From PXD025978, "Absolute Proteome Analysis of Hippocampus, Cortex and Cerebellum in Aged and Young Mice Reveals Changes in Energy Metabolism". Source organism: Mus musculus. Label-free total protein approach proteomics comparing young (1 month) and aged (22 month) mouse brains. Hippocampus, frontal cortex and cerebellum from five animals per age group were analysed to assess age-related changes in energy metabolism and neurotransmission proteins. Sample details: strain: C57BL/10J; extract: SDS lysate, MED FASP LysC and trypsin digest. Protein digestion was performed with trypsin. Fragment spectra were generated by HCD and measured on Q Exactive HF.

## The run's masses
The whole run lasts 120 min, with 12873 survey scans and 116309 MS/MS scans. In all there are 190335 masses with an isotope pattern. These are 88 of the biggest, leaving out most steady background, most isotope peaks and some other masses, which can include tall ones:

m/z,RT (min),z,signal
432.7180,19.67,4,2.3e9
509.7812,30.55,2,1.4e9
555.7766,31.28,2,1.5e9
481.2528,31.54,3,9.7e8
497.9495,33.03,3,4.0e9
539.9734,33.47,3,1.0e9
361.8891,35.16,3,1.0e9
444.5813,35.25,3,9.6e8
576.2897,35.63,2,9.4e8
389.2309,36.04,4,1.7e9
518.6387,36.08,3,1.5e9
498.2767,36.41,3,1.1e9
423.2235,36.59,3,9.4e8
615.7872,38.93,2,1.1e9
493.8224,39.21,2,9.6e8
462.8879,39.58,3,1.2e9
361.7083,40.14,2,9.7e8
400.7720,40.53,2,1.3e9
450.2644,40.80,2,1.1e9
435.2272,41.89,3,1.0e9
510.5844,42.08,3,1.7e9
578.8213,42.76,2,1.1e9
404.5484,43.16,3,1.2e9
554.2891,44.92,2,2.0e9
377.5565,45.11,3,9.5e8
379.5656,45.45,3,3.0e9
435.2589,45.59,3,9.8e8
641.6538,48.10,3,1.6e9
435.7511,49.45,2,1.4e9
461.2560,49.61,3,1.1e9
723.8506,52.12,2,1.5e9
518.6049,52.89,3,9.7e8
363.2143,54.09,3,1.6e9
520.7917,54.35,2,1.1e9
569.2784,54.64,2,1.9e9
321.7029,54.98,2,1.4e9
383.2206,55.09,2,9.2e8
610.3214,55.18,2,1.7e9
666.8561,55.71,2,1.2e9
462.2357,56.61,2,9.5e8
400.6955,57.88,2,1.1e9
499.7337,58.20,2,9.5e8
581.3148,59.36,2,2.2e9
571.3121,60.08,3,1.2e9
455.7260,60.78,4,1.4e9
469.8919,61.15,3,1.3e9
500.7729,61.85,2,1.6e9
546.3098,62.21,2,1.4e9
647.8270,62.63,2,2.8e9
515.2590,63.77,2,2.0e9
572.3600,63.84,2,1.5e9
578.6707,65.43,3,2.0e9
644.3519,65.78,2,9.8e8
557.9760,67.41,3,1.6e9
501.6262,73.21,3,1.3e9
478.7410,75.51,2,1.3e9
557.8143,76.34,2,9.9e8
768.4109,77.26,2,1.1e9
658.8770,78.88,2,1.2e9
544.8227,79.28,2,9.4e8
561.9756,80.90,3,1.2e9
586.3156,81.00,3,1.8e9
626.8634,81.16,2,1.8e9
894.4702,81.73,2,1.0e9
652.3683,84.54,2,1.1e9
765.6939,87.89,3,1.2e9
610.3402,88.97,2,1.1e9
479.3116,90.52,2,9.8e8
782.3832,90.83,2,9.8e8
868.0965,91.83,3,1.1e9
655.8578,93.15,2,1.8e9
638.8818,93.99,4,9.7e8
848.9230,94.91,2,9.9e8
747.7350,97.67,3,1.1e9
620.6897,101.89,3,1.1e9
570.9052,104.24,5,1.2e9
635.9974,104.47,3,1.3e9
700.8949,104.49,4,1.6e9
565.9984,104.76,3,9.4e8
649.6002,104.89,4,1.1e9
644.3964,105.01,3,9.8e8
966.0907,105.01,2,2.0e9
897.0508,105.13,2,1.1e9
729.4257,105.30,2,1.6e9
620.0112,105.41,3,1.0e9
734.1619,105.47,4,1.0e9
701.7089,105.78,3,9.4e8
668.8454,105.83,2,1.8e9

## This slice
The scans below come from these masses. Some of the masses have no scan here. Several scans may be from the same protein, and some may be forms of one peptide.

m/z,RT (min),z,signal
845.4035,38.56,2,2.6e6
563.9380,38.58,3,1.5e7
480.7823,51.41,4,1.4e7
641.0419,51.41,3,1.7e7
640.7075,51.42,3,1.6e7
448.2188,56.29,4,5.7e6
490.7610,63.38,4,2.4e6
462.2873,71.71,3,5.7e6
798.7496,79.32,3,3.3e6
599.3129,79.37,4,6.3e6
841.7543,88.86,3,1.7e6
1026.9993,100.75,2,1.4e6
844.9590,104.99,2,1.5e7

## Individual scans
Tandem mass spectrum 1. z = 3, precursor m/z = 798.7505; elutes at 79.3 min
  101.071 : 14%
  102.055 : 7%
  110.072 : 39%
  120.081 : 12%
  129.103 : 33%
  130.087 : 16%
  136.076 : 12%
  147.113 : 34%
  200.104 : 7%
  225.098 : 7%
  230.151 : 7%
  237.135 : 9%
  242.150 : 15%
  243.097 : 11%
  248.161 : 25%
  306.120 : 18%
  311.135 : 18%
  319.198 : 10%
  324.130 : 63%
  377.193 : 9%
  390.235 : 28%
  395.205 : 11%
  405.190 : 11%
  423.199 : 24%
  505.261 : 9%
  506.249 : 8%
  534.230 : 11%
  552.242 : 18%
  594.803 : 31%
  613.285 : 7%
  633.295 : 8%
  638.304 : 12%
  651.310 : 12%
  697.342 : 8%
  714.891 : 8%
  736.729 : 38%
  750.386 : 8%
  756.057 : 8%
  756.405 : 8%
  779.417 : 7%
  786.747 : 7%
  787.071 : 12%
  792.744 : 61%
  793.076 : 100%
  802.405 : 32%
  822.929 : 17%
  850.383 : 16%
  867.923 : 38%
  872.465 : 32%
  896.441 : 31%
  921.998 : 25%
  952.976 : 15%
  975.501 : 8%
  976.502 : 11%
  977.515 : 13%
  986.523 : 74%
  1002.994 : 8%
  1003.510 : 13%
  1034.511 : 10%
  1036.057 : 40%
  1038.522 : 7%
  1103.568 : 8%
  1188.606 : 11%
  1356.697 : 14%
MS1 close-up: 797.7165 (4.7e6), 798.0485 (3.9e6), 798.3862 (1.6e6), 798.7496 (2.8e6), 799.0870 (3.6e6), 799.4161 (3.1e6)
Ions assigned:
147.113: y1
248.161: y2
319.198: y3
390.235: y4
505.261: y5
395.205: y8^2
714.891: y13^2
779.417: y14^2
822.929: y15^2
872.465: y16^2
921.998: y17^2
986.523: y18^2
1036.057: y19^2
736.729: y20^3
324.130: b3
423.199: b4
552.242: b5
651.310: b6
1038.522: b19^2
129.103: y1-H2O
130.087: y1-NH3
230.151: y2-H2O
977.515: y18-H2O^2
306.120: b3-H2O
405.190: b4-H2O
534.230: b5-H2O
633.295: b6-H2O
102.055: a1
792.744: prec-H2O^3
793.076: prec-NH3^3
237.135: HV internal
242.150: LQ internal
101.071: Q immonium
110.072: H immonium
Candidates:
  EGHVEVVSELLQREANVDAATK 99%

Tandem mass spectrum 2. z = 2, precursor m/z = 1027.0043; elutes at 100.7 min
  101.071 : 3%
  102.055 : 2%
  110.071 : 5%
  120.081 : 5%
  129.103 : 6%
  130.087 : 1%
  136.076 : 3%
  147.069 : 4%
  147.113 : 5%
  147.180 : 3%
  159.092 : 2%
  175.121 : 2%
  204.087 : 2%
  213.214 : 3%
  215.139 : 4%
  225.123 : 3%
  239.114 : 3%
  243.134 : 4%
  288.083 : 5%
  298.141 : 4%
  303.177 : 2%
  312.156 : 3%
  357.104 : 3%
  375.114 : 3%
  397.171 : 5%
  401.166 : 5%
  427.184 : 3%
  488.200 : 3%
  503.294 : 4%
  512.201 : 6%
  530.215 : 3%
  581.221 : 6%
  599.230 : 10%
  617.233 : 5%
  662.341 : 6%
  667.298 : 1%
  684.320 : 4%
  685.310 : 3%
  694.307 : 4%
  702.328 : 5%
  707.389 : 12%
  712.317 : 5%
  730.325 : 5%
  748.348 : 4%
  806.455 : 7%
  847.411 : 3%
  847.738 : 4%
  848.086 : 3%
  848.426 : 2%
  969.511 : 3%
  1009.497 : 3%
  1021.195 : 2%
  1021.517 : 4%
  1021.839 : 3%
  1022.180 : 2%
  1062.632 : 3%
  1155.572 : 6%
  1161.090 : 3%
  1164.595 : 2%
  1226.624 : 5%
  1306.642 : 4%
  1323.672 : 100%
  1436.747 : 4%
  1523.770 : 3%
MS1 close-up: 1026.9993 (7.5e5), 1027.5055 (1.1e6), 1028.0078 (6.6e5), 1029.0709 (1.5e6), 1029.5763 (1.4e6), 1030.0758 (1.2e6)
Ions assigned:
175.121: y1
303.177: y3
503.294: y5
707.389: y7
806.455: y8
969.511: y9
1155.572: y11
1226.624: y12
1323.672: y13
662.341: y13^2
1436.747: y14
1523.770: y15
243.134: b2
530.215: b5
617.233: b6
730.325: b7
1009.497: y10-NH3
1306.642: y13-NH3
225.123: b2-H2O
397.171: b4-H2O
512.201: b5-H2O
599.230: b6-H2O
712.317: b7-H2O
102.055: a1
215.139: a2
702.328: a7
288.083: GDD internal
298.141: PAE internal
375.114: GDDS internal
401.166: LGDD internal
120.081: F immonium
136.076: Y immonium
Candidates:
  ELGDDSLPAEGYVGFSLGAR 99%

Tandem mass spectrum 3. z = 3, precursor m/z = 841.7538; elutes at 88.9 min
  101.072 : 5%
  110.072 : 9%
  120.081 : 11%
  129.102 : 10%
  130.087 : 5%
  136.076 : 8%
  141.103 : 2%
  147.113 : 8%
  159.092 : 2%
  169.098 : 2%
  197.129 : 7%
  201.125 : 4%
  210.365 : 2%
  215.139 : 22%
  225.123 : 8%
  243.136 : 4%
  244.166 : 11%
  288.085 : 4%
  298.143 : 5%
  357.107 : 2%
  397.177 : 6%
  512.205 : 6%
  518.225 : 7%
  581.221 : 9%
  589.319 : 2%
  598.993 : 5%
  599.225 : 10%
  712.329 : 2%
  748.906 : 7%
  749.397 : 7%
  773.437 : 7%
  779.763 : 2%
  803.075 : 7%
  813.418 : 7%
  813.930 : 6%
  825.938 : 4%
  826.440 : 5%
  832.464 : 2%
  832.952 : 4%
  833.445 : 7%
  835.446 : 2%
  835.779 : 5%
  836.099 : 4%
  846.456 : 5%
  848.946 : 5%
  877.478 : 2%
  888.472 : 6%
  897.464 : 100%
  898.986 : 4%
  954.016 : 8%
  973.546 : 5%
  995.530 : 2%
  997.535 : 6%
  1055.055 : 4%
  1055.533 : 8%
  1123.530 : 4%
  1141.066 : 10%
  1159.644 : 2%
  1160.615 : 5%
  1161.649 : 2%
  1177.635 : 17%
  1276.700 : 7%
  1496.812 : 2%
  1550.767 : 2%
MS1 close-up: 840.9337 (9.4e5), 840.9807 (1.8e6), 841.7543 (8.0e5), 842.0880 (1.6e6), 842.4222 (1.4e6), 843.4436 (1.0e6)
Compared with scan 2, this peptide measures about 470.25 Da heavier. Shared peaks include that scan's b2. Moved by the same mass, divided by the ion's charge: that scan's y3 to 773.437 (y8 here), y5 to 973.546 (y10 here), y7 to 1177.635 (y12 here), y8 to 1276.700 (y13 here), y13^2 to 897.464 (y18^2 here).
Ions assigned:
147.113: y1
244.166: y2
773.437: y8
973.546: y10
1177.635: y12
589.319: y12^2
1276.700: y13
1496.812: y15
748.906: y15^2
813.418: y16^2
848.946: y17^2
897.464: y18^2
954.016: y19^2
997.535: y20^2
1055.055: y21^2
1141.066: y23^2
243.136: b2
129.102: y1-H2O
130.087: y1-NH3
1159.644: y12-H2O
1160.615: y12-NH3
888.472: y18-H2O^2
225.123: b2-H2O
397.177: b4-H2O
512.205: b5-H2O
599.225: b6-H2O
712.329: b7-H2O
215.139: a2
141.103: PA-CO internal
169.098: PA internal
201.125: SL internal
288.085: GDD internal
298.143: PAE internal
518.225: PAEGY internal
120.081: F immonium
136.076: Y immonium
Candidates:
  ELGDDSLPAEGYVGFSLGARSASPK 99%

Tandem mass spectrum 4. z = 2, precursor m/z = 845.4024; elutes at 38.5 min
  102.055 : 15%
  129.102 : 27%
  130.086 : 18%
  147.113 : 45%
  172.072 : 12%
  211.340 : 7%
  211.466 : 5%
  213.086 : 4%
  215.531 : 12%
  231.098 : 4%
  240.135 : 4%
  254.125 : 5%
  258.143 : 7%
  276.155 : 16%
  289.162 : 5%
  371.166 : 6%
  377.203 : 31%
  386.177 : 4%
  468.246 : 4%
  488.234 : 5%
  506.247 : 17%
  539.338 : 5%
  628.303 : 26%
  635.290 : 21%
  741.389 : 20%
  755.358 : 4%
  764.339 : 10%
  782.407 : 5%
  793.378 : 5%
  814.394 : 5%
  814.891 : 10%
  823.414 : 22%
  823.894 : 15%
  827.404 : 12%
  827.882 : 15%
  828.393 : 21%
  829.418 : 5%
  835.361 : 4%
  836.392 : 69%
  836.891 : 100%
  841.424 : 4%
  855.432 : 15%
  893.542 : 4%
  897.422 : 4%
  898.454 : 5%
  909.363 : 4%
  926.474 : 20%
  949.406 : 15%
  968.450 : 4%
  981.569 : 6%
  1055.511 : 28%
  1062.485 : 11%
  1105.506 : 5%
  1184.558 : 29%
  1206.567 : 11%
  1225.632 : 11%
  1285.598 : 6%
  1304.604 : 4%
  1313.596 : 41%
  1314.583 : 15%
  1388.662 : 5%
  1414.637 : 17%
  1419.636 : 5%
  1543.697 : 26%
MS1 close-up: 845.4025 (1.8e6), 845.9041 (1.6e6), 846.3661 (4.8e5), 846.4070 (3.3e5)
Ions assigned:
147.113: y1
276.155: y2
377.203: y3
506.247: y4
635.290: y5
764.339: y6
835.361: y7
949.406: y8
1062.485: y9
1304.604: y11
1419.636: y12
386.177: b3
628.303: b5
741.389: b6
855.432: b7
926.474: b8
1055.511: b9
1184.558: b10
1313.596: b11
1414.637: b12
1543.697: b13
129.102: y1-H2O
130.086: y1-NH3
258.143: y2-H2O
488.234: y4-H2O
254.125: b2-NH3
1285.598: a11
836.392: prec-H2O^2
836.891: prec-NH3^2
213.086: ET-H2O internal
231.098: ET internal
102.055: E immonium
Candidates:
  NRDLEINAEEETEK 99%

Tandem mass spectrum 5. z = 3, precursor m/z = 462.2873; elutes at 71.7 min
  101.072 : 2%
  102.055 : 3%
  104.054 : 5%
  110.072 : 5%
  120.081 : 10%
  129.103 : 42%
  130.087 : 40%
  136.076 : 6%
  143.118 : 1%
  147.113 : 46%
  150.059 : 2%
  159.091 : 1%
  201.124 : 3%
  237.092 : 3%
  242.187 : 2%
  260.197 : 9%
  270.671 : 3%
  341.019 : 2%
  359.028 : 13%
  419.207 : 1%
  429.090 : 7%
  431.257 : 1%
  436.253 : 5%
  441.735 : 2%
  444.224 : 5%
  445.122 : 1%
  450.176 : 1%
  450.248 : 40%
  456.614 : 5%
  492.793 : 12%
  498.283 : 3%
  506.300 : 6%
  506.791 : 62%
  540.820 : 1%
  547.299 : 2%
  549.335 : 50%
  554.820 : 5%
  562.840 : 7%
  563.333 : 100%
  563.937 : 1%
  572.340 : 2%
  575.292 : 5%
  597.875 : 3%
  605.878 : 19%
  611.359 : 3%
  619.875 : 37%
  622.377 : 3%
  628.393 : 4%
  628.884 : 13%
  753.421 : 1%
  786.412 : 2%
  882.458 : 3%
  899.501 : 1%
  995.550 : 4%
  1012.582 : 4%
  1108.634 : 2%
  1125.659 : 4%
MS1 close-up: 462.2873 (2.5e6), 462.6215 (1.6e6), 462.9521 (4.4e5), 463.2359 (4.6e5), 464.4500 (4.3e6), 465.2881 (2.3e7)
Ions assigned:
147.113: y1
260.197: y2
270.671: b4^2
450.248: b7^2
1012.582: b8
506.791: b8^2
1125.659: b9
563.333: b9^2
619.875: b10^2
129.103: y1-H2O
130.087: y1-NH3
242.187: y2-H2O
622.377: b5-NH3
753.421: b6-NH3
882.458: b7-NH3
441.735: b7-NH3^2
995.550: b8-NH3
498.283: b8-NH3^2
1108.634: b9-NH3
554.820: b9-NH3^2
611.359: b10-NH3^2
456.614: prec-NH3^3
102.055: E immonium
104.054: M immonium
Candidates:
  NRIRVMELLLK 99%

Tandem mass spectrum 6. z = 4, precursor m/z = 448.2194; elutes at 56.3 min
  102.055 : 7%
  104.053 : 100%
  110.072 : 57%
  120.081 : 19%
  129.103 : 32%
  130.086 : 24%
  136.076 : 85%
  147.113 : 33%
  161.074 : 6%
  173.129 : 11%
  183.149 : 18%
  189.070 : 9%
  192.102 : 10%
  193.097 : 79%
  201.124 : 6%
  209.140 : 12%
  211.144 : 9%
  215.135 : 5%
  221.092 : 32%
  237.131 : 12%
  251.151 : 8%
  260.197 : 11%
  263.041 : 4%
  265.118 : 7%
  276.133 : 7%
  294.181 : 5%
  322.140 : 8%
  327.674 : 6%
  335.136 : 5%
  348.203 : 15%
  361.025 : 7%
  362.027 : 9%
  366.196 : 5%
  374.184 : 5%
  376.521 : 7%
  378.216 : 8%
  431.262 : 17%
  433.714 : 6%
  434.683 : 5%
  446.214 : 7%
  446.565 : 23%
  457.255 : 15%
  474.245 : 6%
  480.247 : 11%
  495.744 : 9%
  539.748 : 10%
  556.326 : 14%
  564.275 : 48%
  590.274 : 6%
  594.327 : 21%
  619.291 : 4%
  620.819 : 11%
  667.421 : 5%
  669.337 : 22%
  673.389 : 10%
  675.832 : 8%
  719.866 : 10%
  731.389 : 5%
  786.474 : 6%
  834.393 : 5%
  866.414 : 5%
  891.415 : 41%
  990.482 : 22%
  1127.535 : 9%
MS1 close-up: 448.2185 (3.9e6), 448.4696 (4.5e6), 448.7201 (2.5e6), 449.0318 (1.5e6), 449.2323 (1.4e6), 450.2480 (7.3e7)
Ions assigned:
147.113: y1
260.197: y2
431.262: y4
594.327: y5
731.389: y6
366.196: y6^2
834.393: y7
891.415: y8
446.214: y8^2
990.482: y9
495.744: y9^2
1127.535: y10
564.275: y10^2
376.521: y10^3
620.819: y11^2
669.337: y12^2
446.565: y12^3
719.866: y13^2
480.247: y13^3
189.070: b2
129.103: y1-H2O
130.086: y1-NH3
161.074: a2
183.149: PL-CO internal
193.097: GY-CO internal
211.144: PL internal
221.092: GY internal
251.151: LH internal
265.118: YT internal
322.140: GYT internal
335.136: YGN internal
348.203: PLH internal
104.053: M immonium
110.072: H immonium
136.076: Y immonium
Candidates:
  MGYTPLHVGCHYGNIK 99%

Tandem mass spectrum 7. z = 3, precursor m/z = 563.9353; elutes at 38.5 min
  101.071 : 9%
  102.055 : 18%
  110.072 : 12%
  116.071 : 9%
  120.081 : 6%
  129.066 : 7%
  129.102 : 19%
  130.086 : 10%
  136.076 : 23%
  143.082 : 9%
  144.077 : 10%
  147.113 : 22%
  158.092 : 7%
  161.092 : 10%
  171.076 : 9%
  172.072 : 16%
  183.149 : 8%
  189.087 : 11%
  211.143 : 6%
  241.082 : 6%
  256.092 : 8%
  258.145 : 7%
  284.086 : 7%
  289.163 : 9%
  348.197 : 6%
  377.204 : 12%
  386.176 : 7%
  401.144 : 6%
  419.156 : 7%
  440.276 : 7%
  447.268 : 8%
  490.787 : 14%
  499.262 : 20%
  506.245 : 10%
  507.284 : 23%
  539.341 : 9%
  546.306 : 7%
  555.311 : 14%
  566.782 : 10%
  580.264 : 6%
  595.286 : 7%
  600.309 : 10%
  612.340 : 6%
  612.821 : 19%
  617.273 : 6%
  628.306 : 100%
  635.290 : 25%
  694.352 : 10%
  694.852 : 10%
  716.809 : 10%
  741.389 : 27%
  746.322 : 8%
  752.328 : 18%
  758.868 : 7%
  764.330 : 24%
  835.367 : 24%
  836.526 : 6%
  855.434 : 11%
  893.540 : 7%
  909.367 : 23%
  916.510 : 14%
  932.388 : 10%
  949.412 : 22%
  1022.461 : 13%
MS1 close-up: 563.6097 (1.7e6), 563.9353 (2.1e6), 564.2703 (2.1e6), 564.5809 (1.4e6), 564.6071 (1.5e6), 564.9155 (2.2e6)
Same neutral mass as scan 4, at another charge and at about the same time. Recurring here: that scan's b7, y1, y3, y4, y5, y6, y7 and y8.
Ions assigned:
147.113: y1
377.204: y3
506.245: y4
635.290: y5
764.330: y6
835.367: y7
949.412: y8
386.176: b3
499.262: b4
628.306: b5
741.389: b6
855.434: b7
129.102: y1-H2O
130.086: y1-NH3
258.145: y2-H2O
617.273: y5-H2O
746.322: y6-H2O
932.388: y8-NH3
600.309: a5
102.055: E immonium
Candidates:
  NRDLEINAEEETEK 99%

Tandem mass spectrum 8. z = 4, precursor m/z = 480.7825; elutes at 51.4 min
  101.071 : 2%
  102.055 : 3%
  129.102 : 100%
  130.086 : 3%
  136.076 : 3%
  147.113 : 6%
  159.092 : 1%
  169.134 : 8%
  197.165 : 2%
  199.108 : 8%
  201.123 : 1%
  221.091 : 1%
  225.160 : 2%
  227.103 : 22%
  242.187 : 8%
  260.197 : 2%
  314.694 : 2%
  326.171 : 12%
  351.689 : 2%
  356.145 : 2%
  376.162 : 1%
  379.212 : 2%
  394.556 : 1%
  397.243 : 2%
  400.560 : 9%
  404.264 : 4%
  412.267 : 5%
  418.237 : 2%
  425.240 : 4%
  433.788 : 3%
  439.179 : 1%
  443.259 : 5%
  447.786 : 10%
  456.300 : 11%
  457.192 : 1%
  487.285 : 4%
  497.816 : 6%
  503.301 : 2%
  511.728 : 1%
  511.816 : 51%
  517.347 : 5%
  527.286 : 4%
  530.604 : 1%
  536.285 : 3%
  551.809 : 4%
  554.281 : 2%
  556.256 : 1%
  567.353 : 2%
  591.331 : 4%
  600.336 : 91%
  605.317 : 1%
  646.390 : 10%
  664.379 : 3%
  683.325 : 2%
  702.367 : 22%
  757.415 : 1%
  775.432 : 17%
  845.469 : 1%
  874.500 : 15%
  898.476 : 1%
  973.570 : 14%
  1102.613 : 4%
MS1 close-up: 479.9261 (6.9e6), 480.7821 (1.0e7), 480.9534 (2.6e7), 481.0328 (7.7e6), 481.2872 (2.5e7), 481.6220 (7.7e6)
Ions assigned:
147.113: y1
605.317: y5
702.367: y6
351.689: y6^2
412.267: b7^2
447.786: b8^2
511.816: b9^2
129.102: y1-H2O
130.086: y1-NH3
503.301: b9-NH3^2
101.071: Q immonium
102.055: E immonium
Candidates:
  RIRVGLQAQPVPEETVK 90%
Likely interfering peptide: LKPEVVEELTRK, charge 3, m/z 480.95; its peaks: b2 242.187, y3 404.264, y4 517.347, b5 567.353, y5 646.390, y6 775.432, y7 874.500, y8 973.570, y9 1102.613

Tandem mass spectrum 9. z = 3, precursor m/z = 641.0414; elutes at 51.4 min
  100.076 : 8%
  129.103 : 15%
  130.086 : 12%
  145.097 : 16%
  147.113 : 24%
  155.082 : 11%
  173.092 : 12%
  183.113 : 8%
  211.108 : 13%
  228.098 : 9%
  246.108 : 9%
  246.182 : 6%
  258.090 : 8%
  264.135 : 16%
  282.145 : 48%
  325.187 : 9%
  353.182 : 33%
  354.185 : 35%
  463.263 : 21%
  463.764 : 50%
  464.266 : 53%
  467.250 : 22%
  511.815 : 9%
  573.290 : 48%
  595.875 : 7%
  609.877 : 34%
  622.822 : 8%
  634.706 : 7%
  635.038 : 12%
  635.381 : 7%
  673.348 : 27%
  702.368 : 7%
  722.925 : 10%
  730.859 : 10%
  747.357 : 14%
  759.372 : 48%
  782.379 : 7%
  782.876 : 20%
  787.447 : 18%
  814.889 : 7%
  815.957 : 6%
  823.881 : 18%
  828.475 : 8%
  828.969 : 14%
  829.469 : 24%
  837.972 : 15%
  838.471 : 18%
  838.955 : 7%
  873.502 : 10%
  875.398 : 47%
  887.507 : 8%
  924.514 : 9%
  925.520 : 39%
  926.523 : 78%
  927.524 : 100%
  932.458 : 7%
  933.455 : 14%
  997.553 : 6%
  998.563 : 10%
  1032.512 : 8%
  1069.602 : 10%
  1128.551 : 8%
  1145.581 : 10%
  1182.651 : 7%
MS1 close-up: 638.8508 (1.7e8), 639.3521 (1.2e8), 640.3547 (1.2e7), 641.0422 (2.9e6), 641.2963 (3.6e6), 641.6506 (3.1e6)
Ions assigned:
147.113: y1
246.182: y2
702.368: y6
511.815: b9^2
609.877: b11^2
722.925: b13^2
787.447: b14^2
837.972: b15^2
887.507: b16^2
129.103: y1-H2O
130.086: y1-NH3
873.502: y16-H2O^2
828.969: b15-H2O^2
634.706: prec-H2O^3
635.038: prec-NH3^3
829.469: b15-H2O^2 iso1
838.471: b15^2 iso1
Candidates:
  RIRVGLQAQPVPEETVK with an M+1 precursor 85%
  none of these 15%

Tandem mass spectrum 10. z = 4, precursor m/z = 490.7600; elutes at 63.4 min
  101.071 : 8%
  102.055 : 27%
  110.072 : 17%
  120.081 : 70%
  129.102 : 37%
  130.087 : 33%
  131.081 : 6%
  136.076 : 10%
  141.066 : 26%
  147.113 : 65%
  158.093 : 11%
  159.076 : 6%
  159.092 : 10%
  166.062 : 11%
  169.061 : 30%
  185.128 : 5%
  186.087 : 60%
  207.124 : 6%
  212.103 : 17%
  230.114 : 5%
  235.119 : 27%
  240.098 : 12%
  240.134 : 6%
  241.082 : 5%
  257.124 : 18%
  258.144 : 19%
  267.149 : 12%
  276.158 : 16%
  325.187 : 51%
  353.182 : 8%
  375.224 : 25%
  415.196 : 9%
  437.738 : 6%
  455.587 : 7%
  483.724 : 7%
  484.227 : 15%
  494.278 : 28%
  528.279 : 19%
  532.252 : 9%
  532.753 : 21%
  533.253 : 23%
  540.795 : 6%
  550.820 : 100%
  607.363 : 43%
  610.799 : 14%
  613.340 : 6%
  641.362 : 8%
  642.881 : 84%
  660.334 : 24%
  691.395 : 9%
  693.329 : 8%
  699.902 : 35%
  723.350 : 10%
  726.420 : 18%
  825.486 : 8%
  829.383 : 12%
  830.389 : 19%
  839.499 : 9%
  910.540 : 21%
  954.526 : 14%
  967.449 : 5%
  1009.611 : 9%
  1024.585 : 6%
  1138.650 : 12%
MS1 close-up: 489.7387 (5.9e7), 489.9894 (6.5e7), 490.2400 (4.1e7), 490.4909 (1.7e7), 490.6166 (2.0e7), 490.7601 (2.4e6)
Ions assigned:
147.113: y1
610.799: y10^2
660.334: y11^2
415.196: b3
528.279: b4
641.362: b5
1009.611: b8
129.102: y1-H2O
130.087: y1-NH3
102.055: a1
159.092: W immonium
Candidates:
  ERELIVLRSEN[+0.9840]GETWK 80%
  none of these 20%

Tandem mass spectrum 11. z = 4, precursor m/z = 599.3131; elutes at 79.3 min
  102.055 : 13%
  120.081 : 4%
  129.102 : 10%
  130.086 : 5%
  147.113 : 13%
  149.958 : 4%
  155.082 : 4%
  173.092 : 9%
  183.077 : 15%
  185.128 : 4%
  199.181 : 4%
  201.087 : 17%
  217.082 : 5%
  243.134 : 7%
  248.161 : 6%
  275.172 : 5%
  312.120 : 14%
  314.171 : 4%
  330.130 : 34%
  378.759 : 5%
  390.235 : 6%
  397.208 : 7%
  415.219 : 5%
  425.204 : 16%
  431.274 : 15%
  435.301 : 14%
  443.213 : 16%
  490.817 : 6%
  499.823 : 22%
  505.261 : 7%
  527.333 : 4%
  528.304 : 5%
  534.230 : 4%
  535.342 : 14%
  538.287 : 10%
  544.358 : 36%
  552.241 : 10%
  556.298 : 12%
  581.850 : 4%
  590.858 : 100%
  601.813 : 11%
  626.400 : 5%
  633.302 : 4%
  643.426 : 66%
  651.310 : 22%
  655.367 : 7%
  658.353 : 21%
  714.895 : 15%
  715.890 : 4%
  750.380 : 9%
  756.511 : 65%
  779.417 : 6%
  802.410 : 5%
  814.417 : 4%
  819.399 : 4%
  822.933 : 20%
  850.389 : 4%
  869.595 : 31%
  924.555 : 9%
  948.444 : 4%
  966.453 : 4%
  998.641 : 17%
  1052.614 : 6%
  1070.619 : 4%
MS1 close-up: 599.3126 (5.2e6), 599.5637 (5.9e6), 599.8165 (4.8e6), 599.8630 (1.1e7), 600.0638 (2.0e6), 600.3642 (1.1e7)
The same neutral mass as scan 1, at another charge and at about the same time. Shared peaks include scan 1's b6, y1, y2, y4, y5, y13^2, y14^2 and y15^2.
Ions assigned:
147.113: y1
248.161: y2
390.235: y4
505.261: y5
601.813: y11^2
658.353: y12^2
714.895: y13^2
779.417: y14^2
822.933: y15^2
552.241: b5
651.310: b6
750.380: b7
966.453: b9
129.102: y1-H2O
130.086: y1-NH3
814.417: y15-NH3^2
534.230: b5-H2O
633.302: b6-H2O
819.399: b8-H2O
948.444: b9-H2O
102.055: a1
415.219: EVVS internal
Candidates:
  EGHVEVVSELLQREANVDAATK 99%

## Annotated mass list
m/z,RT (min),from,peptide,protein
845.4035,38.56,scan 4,NRDLEINAEEETEK,Ank3
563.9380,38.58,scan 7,NRDLEINAEEETEK,Ank3
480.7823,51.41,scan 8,RIRVGLQAQPVPEETVK,Ank3
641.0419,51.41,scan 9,RIRVGLQAQPVPEETVK with an M+1 precursor,Ank3
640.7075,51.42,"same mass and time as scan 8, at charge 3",RIRVGLQAQPVPEETVK,Ank3
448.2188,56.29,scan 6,MGYTPLHVGCHYGNIK,Ank3
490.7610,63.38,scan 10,ERELIVLRSEN[+0.9840]GETWK (uncertain),"Ank3, if the peptide is right"
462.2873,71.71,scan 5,NRIRVMELLLK,Ank3
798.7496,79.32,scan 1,EGHVEVVSELLQREANVDAATK,Ank3
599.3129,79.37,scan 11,EGHVEVVSELLQREANVDAATK,Ank3
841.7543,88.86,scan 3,ELGDDSLPAEGYVGFSLGARSASPK,a variant or close relative of Ank3
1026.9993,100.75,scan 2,ELGDDSLPAEGYVGFSLGAR,Ank3
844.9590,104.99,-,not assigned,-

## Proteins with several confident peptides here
- Scans 1, 2, 3, 4, 5, 6, 7, 8, 9 and 11: 7 peptides of 480-kDa ankyrinG (Ank3, W6PPR4) or of its close relatives. Scan 10 may belong here too.